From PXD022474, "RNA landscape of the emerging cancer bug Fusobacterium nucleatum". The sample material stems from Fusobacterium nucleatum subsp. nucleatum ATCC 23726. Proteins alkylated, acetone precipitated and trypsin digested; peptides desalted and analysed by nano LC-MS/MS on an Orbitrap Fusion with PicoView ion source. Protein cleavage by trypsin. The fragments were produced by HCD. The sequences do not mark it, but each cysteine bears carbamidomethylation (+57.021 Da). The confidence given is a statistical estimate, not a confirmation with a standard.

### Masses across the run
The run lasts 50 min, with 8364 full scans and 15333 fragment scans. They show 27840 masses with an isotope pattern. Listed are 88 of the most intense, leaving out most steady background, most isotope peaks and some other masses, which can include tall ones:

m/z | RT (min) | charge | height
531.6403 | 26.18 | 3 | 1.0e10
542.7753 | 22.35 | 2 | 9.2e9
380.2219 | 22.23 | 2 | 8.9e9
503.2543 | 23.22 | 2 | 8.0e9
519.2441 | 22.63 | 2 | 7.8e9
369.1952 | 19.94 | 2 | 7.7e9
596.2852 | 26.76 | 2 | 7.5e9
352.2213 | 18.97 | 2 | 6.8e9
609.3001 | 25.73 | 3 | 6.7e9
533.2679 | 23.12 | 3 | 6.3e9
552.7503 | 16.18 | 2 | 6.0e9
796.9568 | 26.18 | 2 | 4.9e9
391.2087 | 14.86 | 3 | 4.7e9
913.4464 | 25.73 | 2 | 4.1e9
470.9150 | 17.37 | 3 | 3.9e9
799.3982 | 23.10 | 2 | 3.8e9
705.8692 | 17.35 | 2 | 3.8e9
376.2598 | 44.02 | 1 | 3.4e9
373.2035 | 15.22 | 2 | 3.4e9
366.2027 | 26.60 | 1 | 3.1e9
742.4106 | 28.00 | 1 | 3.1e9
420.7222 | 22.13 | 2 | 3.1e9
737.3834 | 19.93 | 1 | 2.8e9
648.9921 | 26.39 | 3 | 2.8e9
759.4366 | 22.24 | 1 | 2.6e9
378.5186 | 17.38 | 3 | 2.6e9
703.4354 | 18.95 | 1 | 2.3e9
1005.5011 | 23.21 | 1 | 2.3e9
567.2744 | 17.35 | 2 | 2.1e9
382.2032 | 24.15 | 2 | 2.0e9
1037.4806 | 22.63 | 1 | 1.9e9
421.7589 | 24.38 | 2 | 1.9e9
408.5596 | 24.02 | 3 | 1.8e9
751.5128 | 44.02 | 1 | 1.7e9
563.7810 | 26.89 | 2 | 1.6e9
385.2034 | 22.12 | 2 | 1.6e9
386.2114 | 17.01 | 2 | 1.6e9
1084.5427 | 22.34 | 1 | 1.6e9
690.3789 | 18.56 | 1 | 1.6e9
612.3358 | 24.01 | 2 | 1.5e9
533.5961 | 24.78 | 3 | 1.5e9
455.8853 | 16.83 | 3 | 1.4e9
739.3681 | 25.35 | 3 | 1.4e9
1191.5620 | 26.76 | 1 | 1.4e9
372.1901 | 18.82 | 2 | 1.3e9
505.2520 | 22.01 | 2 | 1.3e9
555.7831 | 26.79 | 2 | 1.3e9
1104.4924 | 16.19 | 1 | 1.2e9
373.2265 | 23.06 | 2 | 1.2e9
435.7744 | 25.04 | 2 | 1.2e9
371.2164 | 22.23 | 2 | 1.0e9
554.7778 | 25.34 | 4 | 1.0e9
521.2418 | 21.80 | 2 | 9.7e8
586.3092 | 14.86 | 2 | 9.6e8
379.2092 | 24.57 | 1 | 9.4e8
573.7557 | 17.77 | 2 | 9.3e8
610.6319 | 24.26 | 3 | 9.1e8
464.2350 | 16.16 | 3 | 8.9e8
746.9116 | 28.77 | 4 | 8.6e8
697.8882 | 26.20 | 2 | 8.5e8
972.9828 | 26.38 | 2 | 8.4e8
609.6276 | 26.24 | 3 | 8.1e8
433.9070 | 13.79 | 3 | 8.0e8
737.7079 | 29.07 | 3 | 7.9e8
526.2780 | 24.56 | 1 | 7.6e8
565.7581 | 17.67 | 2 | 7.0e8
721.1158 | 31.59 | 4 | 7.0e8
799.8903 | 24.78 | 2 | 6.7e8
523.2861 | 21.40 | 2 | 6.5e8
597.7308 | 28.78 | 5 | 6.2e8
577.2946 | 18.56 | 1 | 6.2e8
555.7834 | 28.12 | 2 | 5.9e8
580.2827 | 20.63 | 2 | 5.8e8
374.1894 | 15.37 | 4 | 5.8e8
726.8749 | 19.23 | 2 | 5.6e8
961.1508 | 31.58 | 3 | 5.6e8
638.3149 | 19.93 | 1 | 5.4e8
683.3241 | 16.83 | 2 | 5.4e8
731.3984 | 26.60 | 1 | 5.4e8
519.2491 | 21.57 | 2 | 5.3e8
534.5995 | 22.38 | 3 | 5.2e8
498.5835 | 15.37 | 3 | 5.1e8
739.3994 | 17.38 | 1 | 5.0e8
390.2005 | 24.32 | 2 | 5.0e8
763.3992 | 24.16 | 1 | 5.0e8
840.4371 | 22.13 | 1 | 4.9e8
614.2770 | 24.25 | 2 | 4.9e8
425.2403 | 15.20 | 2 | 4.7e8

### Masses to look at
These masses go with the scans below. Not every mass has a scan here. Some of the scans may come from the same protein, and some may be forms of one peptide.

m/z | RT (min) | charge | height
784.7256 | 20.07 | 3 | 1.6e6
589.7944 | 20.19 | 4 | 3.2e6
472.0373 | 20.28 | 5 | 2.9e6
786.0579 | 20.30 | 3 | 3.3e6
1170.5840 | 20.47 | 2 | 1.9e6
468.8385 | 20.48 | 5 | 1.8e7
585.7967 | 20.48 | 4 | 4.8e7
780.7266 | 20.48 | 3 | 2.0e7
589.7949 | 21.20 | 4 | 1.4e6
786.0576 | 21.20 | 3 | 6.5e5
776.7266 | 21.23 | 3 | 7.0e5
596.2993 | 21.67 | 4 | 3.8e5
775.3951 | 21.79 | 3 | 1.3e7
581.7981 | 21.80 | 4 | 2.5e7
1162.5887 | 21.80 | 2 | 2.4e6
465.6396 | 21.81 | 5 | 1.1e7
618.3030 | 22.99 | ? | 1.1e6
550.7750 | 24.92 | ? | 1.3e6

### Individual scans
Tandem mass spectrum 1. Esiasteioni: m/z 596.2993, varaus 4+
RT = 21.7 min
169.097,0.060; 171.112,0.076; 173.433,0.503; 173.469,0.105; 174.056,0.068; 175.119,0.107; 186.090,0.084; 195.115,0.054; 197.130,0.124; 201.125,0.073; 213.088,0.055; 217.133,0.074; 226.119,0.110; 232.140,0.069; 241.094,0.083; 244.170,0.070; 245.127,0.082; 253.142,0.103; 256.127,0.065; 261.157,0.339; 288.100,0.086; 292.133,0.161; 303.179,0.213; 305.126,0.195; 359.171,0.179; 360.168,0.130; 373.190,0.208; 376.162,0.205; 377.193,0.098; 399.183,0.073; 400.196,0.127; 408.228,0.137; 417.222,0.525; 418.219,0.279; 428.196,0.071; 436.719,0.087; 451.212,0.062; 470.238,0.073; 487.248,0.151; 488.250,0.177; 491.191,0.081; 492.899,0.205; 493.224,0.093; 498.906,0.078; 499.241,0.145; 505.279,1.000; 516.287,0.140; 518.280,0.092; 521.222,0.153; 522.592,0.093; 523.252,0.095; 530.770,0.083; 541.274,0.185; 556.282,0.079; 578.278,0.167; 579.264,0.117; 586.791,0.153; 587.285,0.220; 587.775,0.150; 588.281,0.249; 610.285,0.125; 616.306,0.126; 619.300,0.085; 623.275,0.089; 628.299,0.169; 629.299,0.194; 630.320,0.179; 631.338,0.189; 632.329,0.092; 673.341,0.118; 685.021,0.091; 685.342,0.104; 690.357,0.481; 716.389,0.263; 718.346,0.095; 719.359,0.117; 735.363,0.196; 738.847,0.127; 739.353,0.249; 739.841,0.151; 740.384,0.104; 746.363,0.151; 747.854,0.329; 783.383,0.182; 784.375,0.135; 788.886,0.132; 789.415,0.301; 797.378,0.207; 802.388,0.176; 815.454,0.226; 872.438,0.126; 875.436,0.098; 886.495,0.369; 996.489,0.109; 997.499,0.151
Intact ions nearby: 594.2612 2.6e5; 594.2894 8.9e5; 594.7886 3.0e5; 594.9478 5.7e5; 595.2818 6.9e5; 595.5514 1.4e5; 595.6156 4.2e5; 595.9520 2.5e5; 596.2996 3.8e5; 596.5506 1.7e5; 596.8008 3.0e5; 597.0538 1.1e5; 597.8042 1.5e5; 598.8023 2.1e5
Shortlist: none found

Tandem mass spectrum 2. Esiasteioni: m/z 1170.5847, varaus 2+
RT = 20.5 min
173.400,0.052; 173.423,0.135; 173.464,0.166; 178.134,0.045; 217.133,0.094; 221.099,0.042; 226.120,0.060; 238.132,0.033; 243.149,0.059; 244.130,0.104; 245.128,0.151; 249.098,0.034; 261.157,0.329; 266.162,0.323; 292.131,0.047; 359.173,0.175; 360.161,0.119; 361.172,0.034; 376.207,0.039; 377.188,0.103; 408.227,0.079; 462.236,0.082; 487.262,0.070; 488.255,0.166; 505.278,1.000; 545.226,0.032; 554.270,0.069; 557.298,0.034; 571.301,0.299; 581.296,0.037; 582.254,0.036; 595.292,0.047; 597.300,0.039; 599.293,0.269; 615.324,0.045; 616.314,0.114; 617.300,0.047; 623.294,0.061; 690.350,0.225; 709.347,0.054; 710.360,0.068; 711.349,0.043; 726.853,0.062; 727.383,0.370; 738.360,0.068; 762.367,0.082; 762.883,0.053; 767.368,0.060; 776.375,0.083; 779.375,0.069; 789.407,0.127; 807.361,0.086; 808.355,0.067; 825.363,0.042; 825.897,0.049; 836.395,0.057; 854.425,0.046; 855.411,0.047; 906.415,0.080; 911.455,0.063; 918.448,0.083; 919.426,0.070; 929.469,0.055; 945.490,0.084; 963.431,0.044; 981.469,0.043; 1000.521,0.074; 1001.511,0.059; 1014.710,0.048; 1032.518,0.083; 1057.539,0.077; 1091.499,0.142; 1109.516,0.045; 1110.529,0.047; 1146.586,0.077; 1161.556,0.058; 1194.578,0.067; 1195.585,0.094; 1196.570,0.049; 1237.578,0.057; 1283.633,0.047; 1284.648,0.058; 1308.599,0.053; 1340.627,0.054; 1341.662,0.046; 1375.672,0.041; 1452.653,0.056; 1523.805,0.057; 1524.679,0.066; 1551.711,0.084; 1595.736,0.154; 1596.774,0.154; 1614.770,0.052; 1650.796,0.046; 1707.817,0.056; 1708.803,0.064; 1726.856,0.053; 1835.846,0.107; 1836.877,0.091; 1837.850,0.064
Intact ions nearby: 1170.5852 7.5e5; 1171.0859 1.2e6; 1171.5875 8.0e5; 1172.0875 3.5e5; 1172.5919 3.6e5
Shortlist: {"LGYQHKW(+15.99)AGHNSGVVGQPFNK": "fairly confident"}
Source protein: Major outer membrane protein (HMPREF0397_1003, D5RCR8)
Annotation: 505.278 [y4+], 727.383 [b6+], 261.157 [y2+], 266.162 [int HK], 571.301 [a5+], 599.293 [b5+], 690.350 [y6+], 359.173 [int PFN], 488.255 [y4-NH3+], 1596.774 [y15-NH3+], 245.128 [int PF], 616.314 [y5-NH3+], 244.130 [y2-NH3+], 1195.585 [b10+ M+1], 217.133 [int PF-CO], 776.375 [b14++], 918.448 [b17++], 462.236 [b4+], 408.227 [y3+], 1146.586 [y11+], 1057.539 [b9+], 487.262 [y4-H2O+], 710.360 [b6-NH3+], 1194.578 [b10+], 911.455 [b7-H2O+], 726.853 [b13++], 767.368 [b14-H2O++], 226.120 [int QP], 1452.653 [b13+], 1707.817 [b16+], 929.469 [b7+], 1308.599 [b11+], 825.897 [b15++], 292.131 [int YQ], 1283.633 [y12+], 854.425 [b16++], 1650.796 [b15+]

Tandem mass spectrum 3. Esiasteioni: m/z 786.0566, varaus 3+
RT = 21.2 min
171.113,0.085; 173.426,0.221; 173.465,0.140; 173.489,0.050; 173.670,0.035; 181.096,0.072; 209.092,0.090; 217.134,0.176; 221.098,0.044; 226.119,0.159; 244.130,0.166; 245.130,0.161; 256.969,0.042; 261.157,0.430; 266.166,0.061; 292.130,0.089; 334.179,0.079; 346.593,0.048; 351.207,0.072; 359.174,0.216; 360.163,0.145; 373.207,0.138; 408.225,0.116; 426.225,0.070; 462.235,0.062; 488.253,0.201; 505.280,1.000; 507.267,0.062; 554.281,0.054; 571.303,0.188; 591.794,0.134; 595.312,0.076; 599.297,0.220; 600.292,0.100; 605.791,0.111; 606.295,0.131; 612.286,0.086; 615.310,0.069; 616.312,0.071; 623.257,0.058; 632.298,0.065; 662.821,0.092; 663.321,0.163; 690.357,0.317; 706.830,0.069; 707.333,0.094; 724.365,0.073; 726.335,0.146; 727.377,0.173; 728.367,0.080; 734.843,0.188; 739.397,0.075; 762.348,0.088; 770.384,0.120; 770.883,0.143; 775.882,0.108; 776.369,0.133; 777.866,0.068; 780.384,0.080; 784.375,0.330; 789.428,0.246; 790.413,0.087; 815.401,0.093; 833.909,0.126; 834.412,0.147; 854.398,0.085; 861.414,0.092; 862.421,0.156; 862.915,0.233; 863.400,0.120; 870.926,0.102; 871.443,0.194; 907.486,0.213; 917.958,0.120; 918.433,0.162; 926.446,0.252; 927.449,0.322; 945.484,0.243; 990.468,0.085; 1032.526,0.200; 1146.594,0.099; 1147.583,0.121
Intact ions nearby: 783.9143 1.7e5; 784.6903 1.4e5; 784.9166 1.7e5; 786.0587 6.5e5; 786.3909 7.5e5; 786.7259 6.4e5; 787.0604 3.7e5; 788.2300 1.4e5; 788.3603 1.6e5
Compared with scan 2, this peptide measures about 15.99 Da heavier. The peaks in common include that scan's b4+, b5+, y2+, y3+, y4+, y6+ and y11+. Shifted by that mass, divided by the ion's charge: scan 2's b13++ to 734.843, b14++ to 784.375, b15++ to 833.909, b16++ to 862.421, b17++ to 926.446.
Shortlist: {"LGYQHKW(+31.99)AGHNSGVVGQPFNK": "fairly confident"}
Source protein: Major outer membrane protein (HMPREF0397_1003, D5RCR8)
Annotation: 505.280 [y4+], 261.157 [y2+], 784.375 [b14++], 927.449 [b7-H2O+], 690.357 [y6+], 926.446 [b17++], 789.428 [y7+], 599.297 [b5+], 359.174 [int PFN], 488.253 [y4-NH3+], 734.843 [b13++], 571.303 [a5+], 217.134 [int PF-CO], 244.130 [y2-NH3+], 245.130 [int PF], 226.119 [int QP], 862.421 [b16++], 834.412 [b15++ M+1], 726.335 [b13-NH3++], 606.295 [b10++ M+1], 833.909 [b15++], 408.225 [y3+], 605.791 [b10++], 870.926 [y16-NH3++], 1146.594 [y11+], 815.401 [y15++], 662.821 [b11++], 292.130 [int YQ], 171.113 [b2+], 780.384 [precursor-NH3+++], 334.179 [b3+], 616.312 [y5-NH3+], 462.235 [b4+]

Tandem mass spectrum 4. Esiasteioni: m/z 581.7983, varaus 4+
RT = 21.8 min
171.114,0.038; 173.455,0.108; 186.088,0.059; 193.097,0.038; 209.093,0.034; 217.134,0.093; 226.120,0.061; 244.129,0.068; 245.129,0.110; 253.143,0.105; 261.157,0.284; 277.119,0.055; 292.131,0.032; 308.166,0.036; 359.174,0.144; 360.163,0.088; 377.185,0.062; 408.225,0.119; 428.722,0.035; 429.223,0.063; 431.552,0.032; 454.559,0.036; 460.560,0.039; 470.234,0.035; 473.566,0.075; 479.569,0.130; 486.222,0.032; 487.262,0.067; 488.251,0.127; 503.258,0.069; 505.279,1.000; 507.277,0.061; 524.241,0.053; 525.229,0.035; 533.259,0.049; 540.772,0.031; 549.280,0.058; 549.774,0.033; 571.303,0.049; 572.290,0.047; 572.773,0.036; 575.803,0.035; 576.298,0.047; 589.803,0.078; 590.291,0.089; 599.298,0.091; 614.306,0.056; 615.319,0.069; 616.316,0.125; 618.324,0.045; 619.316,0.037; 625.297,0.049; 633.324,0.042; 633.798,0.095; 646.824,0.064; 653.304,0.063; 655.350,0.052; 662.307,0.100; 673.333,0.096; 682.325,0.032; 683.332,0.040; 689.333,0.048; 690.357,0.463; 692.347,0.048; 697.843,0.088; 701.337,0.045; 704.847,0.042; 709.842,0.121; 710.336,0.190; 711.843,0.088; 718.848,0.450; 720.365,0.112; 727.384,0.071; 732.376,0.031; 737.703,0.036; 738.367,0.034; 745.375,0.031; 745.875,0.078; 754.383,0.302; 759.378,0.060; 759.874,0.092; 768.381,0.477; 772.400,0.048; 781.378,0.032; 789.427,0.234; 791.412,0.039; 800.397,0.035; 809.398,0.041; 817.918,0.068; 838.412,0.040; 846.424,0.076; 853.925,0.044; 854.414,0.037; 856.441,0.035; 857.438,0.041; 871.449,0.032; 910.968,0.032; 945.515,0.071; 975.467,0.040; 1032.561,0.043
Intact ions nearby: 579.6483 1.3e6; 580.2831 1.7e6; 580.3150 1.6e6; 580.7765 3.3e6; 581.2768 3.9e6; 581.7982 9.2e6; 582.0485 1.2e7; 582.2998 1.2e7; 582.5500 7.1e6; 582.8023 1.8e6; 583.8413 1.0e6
Relative to scan 2, this peptide measures about 15.99 Da lighter. Shared peaks include that scan's b5+, b6+, y2+, y3+, y4+ and y6+. Moved by the same mass, divided by the ion's charge: that scan's b13++ to 718.848, b14++ to 768.381, b15++ to 817.918, b16++ to 846.424.
Shortlist: {"LGYQHKWAGHNSGVVGQPFNK": "confident"}
Source protein: Major outer membrane protein (HMPREF0397_1003, D5RCR8)
Annotation: 505.279 [y4+], 768.381 [b14++], 690.357 [y6+], 718.848 [b13++], 261.157 [y2+], 789.427 [y7+], 710.336 [b13-NH3++], 359.174 [int PFN], 479.569 [b13+++], 488.251 [y4-NH3+], 616.316 [y5-NH3+], 709.842 [b13-H2O++], 408.225 [y3+], 245.129 [int PF], 253.143 [y4++], 673.333 [y6-NH3+], 217.134 [int PF-CO], 759.874 [b14-NH3++], 599.298 [b5+], 697.843 [y14-NH3++], 589.803 [b10++], 846.424 [b16++], 945.515 [y9+], 727.384 [b6+], 817.918 [b15++], 244.129 [y2-NH3+], 646.824 [b11++], 226.120 [int QP], 759.378 [b14-H2O++], 186.088 [int GQ], 571.303 [a5+], 533.259 [y15+++], 772.400 [y7-NH3+], 1032.561 [y10+], 809.398 [b15-NH3++], 460.560 [b12+++], 171.114 [b2+], 737.703 [y20+++], 292.131 [int YQ], 431.552 [b11+++]

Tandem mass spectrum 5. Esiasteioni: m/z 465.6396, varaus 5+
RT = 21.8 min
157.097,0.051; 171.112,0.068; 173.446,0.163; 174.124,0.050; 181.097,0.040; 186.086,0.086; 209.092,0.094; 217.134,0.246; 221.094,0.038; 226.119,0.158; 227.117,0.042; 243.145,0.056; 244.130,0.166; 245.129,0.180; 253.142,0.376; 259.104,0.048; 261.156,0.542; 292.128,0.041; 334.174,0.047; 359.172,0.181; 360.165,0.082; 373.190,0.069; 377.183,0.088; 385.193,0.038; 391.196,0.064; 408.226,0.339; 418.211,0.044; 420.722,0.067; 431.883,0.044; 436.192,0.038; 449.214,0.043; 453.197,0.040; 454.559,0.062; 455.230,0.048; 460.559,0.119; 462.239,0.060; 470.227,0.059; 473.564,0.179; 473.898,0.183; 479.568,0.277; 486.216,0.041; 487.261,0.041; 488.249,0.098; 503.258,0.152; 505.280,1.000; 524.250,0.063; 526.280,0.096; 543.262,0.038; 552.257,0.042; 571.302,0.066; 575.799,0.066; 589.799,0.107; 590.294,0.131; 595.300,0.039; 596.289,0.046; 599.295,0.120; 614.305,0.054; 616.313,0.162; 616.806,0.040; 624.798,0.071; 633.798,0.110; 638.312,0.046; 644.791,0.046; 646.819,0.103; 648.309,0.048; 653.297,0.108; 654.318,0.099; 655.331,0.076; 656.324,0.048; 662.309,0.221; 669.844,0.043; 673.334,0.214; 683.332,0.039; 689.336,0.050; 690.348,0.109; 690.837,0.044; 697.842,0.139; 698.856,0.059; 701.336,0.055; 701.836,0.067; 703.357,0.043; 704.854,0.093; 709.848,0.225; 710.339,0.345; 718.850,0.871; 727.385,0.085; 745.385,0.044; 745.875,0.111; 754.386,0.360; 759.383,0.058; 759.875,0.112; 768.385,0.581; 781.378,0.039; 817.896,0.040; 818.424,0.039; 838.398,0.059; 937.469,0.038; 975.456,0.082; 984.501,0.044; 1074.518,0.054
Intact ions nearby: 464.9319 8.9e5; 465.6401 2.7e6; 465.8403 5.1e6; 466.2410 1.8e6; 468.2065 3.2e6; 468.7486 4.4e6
The same neutral mass as scan 4, at another charge and at about the same time. Recurring here: that scan's b13++, b13+++, b14++, y2+, y3+, y4+, y4++ and y6+.
Shortlist: {"LGYQHKWAGHNSGVVGQPFNK": "confident"}
Source protein: Major outer membrane protein (HMPREF0397_1003, D5RCR8)
Annotation: 505.280 [y4+], 718.850 [b13++], 768.385 [b14++], 261.156 [y2+], 253.142 [y4++], 710.339 [b13-NH3++], 408.226 [y3+], 479.568 [b13+++], 217.134 [int PF-CO], 709.848 [b13-H2O++], 673.334 [y6-NH3+], 359.172 [int PFN], 245.129 [int PF], 244.130 [y2-NH3+], 616.313 [y5-NH3+], 226.119 [int QP], 697.842 [y14-NH3++], 599.295 [b5+], 460.559 [b12+++], 759.875 [b14-NH3++], 690.348 [y6+], 589.799 [b10++], 646.819 [b11++], 488.249 [y4-NH3+], 186.086 [int GQ], 727.385 [b6+], 373.190 [int QPF], 171.112 [b2+], 571.302 [a5+], 391.196 [y3-NH3+], 462.239 [b4+], 759.383 [b14-H2O++], 243.145 [y2-H2O+], 157.097 [int GV], 259.104 [int NSG], 334.174 [b3+], 638.312 [b11-NH3++], 984.501 [b8+], 292.128 [int YQ], 221.094 [int GY]

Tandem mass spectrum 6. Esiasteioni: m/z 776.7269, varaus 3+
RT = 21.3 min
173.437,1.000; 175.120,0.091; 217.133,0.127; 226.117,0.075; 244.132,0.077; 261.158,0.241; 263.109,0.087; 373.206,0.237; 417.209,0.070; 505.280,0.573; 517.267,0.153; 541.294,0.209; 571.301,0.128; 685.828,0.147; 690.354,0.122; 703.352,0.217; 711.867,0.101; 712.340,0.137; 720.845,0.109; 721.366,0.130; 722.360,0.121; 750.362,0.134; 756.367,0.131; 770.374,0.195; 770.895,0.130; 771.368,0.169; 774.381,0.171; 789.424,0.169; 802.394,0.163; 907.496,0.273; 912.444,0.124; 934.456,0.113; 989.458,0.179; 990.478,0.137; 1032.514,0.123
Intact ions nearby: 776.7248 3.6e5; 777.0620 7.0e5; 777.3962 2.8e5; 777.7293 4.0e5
Shortlist: {"LGYQHKW(+3.99)AGHNSGVVGQPFNK": "doubtful"}
Source protein: Major outer membrane protein (HMPREF0397_1003, D5RCR8), if the peptide is right
Annotation: 505.280 [y4+], 261.158 [y2+], 770.374 [b14++], 789.424 [y7+], 712.340 [b13-NH3++], 912.444 [b17++], 690.354 [y6+], 720.845 [b13++], 244.132 [y2-NH3+]

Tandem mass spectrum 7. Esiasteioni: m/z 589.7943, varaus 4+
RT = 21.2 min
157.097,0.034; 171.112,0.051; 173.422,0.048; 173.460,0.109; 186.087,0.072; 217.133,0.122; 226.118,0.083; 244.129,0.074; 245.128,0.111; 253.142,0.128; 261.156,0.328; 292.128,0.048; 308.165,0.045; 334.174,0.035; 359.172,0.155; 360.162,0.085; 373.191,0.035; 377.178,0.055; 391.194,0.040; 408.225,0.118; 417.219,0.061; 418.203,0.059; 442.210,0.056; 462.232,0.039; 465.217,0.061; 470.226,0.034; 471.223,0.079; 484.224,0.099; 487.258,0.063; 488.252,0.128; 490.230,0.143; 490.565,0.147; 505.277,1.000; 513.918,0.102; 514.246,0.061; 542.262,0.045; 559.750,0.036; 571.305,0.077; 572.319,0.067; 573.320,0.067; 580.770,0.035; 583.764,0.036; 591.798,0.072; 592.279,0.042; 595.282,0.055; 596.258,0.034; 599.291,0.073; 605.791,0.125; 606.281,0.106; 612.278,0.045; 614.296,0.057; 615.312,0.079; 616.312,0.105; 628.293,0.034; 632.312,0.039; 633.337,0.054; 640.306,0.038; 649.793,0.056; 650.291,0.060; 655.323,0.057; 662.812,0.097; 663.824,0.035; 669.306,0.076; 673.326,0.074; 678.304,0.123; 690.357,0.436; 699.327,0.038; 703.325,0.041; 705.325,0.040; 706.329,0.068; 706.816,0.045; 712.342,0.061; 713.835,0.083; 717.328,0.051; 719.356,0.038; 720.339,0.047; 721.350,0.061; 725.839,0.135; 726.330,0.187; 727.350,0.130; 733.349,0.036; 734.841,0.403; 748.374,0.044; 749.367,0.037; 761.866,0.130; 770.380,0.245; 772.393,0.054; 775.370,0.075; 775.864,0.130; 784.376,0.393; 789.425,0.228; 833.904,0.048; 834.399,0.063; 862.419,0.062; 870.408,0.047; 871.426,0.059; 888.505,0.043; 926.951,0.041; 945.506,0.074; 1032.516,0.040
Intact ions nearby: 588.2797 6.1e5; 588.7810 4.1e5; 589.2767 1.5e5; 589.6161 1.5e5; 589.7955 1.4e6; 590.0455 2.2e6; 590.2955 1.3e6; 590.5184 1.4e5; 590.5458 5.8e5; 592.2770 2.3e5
The same neutral mass as scan 3, at another charge and at about the same time. The peaks in common include scan 3's b14++, b15++, b16++, y2+, y3+, y4+, y6+ and y7+.
Shortlist: {"LGYQHKW(+31.99)AGHNSGVVGQPFNK": "leaning"}
Source protein: Major outer membrane protein (HMPREF0397_1003, D5RCR8), if the peptide is right
Annotation: 505.277 [y4+], 690.357 [y6+], 734.841 [b13++], 784.376 [b14++], 261.156 [y2+], 789.425 [y7+], 726.330 [b13-NH3++], 359.172 [int PFN], 490.565 [b13+++ M+1], 490.230 [b13+++], 725.839 [b13-H2O++], 775.864 [b14-NH3++], 253.142 [y4++], 488.252 [y4-NH3+], 605.791 [b10++], 217.133 [int PF-CO], 408.225 [y3+], 245.128 [int PF], 616.312 [y5-NH3+], 662.812 [b11++], 226.118 [int QP], 471.223 [b12+++], 775.370 [b14-H2O++], 244.129 [y2-NH3+], 945.506 [y9+], 673.326 [y6-NH3+], 599.291 [b5+], 186.087 [int GQ], 706.329 [b12++], 834.399 [b15++ M+1], 862.419 [b16++], 442.210 [b11+++], 772.393 [y7-NH3+], 633.337 [y5+], 171.112 [b2+], 292.128 [int YQ], 833.904 [b15++], 748.374 [y20+++], 888.505 [y8+], 391.194 [y3-NH3+], 462.232 [b4+], 632.312 [y17+++], 334.174 [b3+], 157.097 [int GV]

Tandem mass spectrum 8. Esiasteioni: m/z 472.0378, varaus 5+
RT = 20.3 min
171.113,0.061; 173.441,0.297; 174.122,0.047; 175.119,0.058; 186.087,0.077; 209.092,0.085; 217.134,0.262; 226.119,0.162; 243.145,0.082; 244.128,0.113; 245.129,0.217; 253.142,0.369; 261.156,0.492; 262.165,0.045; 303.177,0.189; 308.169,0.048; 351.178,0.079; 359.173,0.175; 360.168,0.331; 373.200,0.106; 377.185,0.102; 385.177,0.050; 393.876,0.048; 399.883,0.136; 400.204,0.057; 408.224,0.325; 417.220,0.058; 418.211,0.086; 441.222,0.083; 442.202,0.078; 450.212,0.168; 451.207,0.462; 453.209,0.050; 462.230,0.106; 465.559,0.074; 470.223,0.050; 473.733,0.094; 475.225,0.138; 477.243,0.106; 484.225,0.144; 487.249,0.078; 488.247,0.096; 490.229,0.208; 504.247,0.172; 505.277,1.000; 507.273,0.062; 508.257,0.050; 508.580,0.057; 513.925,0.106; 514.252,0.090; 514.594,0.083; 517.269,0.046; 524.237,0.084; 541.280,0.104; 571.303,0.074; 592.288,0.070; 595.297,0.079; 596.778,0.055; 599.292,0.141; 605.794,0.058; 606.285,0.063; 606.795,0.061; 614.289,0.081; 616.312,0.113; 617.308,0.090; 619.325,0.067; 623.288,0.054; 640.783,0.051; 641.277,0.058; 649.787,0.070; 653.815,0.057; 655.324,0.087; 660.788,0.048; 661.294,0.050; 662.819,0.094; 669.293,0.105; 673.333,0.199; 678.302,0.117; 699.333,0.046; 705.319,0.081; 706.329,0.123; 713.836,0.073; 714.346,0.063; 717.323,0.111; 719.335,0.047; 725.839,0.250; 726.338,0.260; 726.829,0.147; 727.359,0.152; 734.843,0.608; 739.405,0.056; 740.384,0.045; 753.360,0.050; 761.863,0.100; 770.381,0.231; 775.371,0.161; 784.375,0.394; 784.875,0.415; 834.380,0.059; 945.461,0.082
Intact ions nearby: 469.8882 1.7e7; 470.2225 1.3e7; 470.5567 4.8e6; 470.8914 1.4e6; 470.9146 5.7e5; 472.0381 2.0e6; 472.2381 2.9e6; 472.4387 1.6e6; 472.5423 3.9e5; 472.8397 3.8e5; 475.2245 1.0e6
Same neutral mass as scan 3, in a different charge state. Shared peaks include scan 3's b5+, b10++, b11++, b13++, b14++, y2+, y3+ and y4+.
Shortlist: {"LGYQHKW(+31.99)AGHNSGVVGQPFNK": "fairly confident"}
Source protein: Major outer membrane protein (HMPREF0397_1003, D5RCR8)
Annotation: 505.277 [y4+], 734.843 [b13++], 261.156 [y2+], 784.875 [b14++ M+1], 784.375 [b14++], 253.142 [y4++], 408.224 [y3+], 217.134 [int PF-CO], 726.338 [b13-NH3++], 725.839 [b13-H2O++], 245.129 [int PF], 490.229 [b13+++], 673.333 [y6-NH3+], 359.173 [int PFN], 226.119 [int QP], 775.371 [b14-H2O++], 599.292 [b5+], 706.329 [b12++], 244.128 [y2-NH3+], 616.312 [y5-NH3+], 462.230 [b4+], 488.247 [y4-NH3+], 662.819 [b11++], 418.211 [int KW(+31.99)A], 945.461 [b7+], 243.145 [y2-H2O+], 186.087 [int GQ], 171.113 [b2+], 605.794 [b10++], 653.815 [b11-H2O++], 596.778 [b10-H2O++], 508.257 [y10-NH3++], 699.333 [b19+++]

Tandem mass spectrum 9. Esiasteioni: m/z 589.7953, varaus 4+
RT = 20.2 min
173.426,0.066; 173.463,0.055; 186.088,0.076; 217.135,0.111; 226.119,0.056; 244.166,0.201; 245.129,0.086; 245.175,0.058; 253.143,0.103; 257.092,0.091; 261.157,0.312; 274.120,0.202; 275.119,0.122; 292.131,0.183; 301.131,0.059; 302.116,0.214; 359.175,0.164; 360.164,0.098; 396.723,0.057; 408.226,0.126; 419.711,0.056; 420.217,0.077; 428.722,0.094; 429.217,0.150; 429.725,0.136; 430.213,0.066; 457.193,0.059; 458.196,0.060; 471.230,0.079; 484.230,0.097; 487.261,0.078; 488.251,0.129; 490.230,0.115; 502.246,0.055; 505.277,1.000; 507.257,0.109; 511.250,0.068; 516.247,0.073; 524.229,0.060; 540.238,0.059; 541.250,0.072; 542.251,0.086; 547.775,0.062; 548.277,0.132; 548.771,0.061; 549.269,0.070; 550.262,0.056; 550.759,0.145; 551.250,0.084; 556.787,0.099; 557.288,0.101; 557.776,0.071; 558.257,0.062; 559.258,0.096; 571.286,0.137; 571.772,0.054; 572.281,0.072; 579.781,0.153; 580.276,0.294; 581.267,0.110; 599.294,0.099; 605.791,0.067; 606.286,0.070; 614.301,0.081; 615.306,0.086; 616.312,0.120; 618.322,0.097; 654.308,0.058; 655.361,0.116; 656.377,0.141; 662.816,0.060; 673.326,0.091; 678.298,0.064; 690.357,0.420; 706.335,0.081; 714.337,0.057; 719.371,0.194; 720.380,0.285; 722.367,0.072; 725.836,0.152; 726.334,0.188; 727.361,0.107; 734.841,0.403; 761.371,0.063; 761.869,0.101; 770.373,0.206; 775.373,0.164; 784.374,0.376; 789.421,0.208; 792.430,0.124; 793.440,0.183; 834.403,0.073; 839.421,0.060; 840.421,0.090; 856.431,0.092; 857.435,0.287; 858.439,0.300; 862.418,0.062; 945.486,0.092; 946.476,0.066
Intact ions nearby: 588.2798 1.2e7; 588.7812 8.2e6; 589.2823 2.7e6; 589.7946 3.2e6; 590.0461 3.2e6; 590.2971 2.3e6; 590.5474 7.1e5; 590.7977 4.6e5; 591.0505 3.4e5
The same neutral mass as scan 8, at another charge and at about the same time. The peaks in common include scan 8's b12++, b13++, b13+++, b14++, y2+, y3+, y4+ and y4++.
Shortlist: {"LGYQHKW(+31.99)AGHNSGVVGQPFNK": "leaning"}
Source protein: Major outer membrane protein (HMPREF0397_1003, D5RCR8), if the peptide is right
Annotation: 505.277 [y4+], 690.357 [y6+], 734.841 [b13++], 784.374 [b14++], 261.157 [y2+], 789.421 [y7+], 726.334 [b13-NH3++], 359.175 [int PFN], 775.373 [b14-H2O++], 725.836 [b13-H2O++], 488.251 [y4-NH3+], 408.226 [y3+], 616.312 [y5-NH3+], 490.230 [b13+++], 253.143 [y4++], 557.288 [int YQHK], 599.294 [b5+], 484.230 [int HKW(+31.99)], 673.326 [y6-NH3+], 706.335 [b12++], 471.230 [b12+++], 605.791 [b10++], 862.418 [b16++], 662.816 [b11++], 654.308 [b11-NH3++]

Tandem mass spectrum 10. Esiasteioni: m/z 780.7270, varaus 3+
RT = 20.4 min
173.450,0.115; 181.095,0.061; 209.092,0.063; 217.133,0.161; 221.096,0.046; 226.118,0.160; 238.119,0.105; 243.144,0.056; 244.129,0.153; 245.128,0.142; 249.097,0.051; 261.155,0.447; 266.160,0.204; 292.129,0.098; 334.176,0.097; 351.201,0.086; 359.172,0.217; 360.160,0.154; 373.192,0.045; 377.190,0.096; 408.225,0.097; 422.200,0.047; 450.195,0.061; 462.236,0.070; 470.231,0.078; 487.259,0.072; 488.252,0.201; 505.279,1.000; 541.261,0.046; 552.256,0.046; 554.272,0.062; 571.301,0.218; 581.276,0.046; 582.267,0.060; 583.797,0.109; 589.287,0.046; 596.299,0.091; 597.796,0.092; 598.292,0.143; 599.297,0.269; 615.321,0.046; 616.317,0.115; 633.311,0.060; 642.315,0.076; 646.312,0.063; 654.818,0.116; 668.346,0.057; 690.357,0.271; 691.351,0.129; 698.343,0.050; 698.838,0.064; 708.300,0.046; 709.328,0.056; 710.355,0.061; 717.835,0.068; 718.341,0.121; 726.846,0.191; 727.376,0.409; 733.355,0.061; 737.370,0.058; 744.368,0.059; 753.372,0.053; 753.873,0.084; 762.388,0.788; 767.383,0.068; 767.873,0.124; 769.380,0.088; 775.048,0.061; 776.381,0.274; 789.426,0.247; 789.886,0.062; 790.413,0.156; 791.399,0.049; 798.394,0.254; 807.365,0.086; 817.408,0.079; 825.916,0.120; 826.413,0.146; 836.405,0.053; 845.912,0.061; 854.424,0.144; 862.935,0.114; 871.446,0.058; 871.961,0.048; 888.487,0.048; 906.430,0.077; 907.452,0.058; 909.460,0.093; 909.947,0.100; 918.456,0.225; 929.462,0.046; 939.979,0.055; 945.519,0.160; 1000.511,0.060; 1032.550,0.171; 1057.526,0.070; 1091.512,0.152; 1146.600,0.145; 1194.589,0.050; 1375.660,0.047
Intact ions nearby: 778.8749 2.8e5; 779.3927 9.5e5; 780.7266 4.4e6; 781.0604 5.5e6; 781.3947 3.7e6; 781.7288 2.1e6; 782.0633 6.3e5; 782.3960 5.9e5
The same neutral mass as scan 2, in a different charge state and at about the same time. Shared peaks include scan 2's b14++, b16++, b17++, y2+, y3+, y4+, y6+ and y11+.
Shortlist: {"LGYQHKW(+15.99)AGHNSGVVGQPFNK": "leaning"}
Source protein: Major outer membrane protein (HMPREF0397_1003, D5RCR8), if the peptide is right
Annotation: 505.279 [y4+], 261.155 [y2+], 776.381 [b14++], 690.357 [y6+], 599.297 [b5+], 798.394 [y15-H2O++], 789.426 [y7+], 918.456 [b17++], 571.301 [a5+], 359.172 [int PFN], 266.160 [int HK], 488.252 [y4-NH3+], 726.846 [b13++], 1032.550 [y10+], 217.133 [int PF-CO], 945.519 [y9+], 226.118 [int QP], 244.129 [y2-NH3+], 826.413 [b15++ M+1], 1146.600 [y11+], 854.424 [b16++], 245.128 [int PF], 767.873 [b14-NH3++], 718.341 [b13-NH3++], 825.916 [b15++], 654.818 [b11++], 616.317 [y5-NH3+], 862.935 [y16-NH3++], 909.947 [b17-NH3++], 292.129 [int YQ], 334.176 [b3+], 408.225 [y3+], 909.460 [b17-H2O++], 597.796 [b10++], 596.299 [int QHKW(+15.99)], 817.408 [b15-NH3++], 462.236 [b4+], 1057.526 [b9+], 717.835 [b13-H2O++], 767.383 [b14-H2O++], 646.312 [b11-NH3++], 845.912 [b16-NH3++], 710.355 [b6-NH3+], 775.048 [precursor-NH3+++], 582.267 [b5-NH3+], 1000.511 [b8+], 871.446 [y16++], 243.144 [y2-H2O+], 939.979 [y17++], 698.343 [b12++], 1194.589 [b10+], 888.487 [y8+], 589.287 [b10-NH3++], 581.276 [b5-H2O+], 929.462 [b7+]

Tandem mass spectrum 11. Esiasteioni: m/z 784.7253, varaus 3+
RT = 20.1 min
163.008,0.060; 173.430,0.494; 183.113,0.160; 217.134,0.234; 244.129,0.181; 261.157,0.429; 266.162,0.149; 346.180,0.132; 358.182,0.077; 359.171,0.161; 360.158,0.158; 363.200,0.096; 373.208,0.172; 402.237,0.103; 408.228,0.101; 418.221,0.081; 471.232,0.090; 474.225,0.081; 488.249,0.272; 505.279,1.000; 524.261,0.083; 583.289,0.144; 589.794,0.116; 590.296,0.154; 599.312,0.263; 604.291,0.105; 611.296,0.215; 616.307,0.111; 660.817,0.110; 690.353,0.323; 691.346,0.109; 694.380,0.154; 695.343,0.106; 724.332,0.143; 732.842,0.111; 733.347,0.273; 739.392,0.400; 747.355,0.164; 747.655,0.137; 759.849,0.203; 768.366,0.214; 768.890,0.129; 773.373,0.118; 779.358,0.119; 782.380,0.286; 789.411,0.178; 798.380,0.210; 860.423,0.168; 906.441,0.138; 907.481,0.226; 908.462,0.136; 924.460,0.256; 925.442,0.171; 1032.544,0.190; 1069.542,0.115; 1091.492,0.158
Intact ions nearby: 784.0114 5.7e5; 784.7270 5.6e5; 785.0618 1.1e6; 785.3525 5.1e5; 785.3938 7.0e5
Relative to scan 4, the neutral mass is about 27.99 Da heavier. The peaks in common include that scan's y2+, y3+, y4+, y6+, y7+ and y10+. Moved by the same mass, divided by the ion's charge: that scan's b11++ to 660.817, b13++ to 732.842, b14++ to 782.380, b16++ to 860.423.
Shortlist: {"(+27.99)-LGYQHKWAGHNSGVVGQPFNK": "tentative", "LGYQHK(+27.99)WAGHNSGVVGQPFNK": "doubtful"}
Source protein: Major outer membrane protein (HMPREF0397_1003, D5RCR8), if the peptide is right
Annotation for the leading candidate: 505.279 [y4+], 261.157 [y2+], 690.353 [y6+], 782.380 [b14++], 488.249 [y4-NH3+], 924.460 [b17++], 1032.544 [y10+], 244.129 [y2-NH3+], 789.411 [y7+], 860.423 [b16++], 359.171 [int PFN], 724.332 [b13-NH3++], 773.373 [b14-H2O++], 1069.542 [b9+], 732.842 [b13++], 616.307 [y5-NH3+], 660.817 [b11++], 408.228 [y3+], 471.232 [b7++]

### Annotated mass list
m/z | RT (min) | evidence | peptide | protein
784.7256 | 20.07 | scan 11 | (+27.99)-LGYQHKWAGHNSGVVGQPFNK (uncertain) | Major outer membrane protein (D5RCR8), if the peptide is right
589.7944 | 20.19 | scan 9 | LGYQHKW(+31.99)AGHNSGVVGQPFNK (uncertain) | Major outer membrane protein (D5RCR8), if the peptide is right
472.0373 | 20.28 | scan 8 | LGYQHKW(+31.99)AGHNSGVVGQPFNK | Major outer membrane protein (D5RCR8)
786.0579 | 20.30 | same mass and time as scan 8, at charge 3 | LGYQHKW(+31.99)AGHNSGVVGQPFNK | Major outer membrane protein (D5RCR8)
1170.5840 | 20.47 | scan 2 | LGYQHKW(+15.99)AGHNSGVVGQPFNK | Major outer membrane protein (D5RCR8)
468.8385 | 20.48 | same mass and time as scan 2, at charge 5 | LGYQHKW(+15.99)AGHNSGVVGQPFNK | Major outer membrane protein (D5RCR8)
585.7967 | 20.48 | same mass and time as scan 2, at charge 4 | LGYQHKW(+15.99)AGHNSGVVGQPFNK | Major outer membrane protein (D5RCR8)
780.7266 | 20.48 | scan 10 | LGYQHKW(+15.99)AGHNSGVVGQPFNK (uncertain) | Major outer membrane protein (D5RCR8), if the peptide is right
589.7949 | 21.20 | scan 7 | LGYQHKW(+31.99)AGHNSGVVGQPFNK (uncertain) | Major outer membrane protein (D5RCR8), if the peptide is right
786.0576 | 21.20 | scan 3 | LGYQHKW(+31.99)AGHNSGVVGQPFNK | Major outer membrane protein (D5RCR8)
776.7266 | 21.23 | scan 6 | LGYQHKW(+3.99)AGHNSGVVGQPFNK (only a guess) | Major outer membrane protein (D5RCR8), if the peptide is right
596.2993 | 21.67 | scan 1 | unknown | -
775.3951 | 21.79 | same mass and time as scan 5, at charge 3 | LGYQHKWAGHNSGVVGQPFNK | Major outer membrane protein (D5RCR8)
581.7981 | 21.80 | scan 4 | LGYQHKWAGHNSGVVGQPFNK | Major outer membrane protein (D5RCR8)
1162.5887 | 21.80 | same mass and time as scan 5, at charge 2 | LGYQHKWAGHNSGVVGQPFNK | Major outer membrane protein (D5RCR8)
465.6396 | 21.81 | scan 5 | LGYQHKWAGHNSGVVGQPFNK | Major outer membrane protein (D5RCR8)
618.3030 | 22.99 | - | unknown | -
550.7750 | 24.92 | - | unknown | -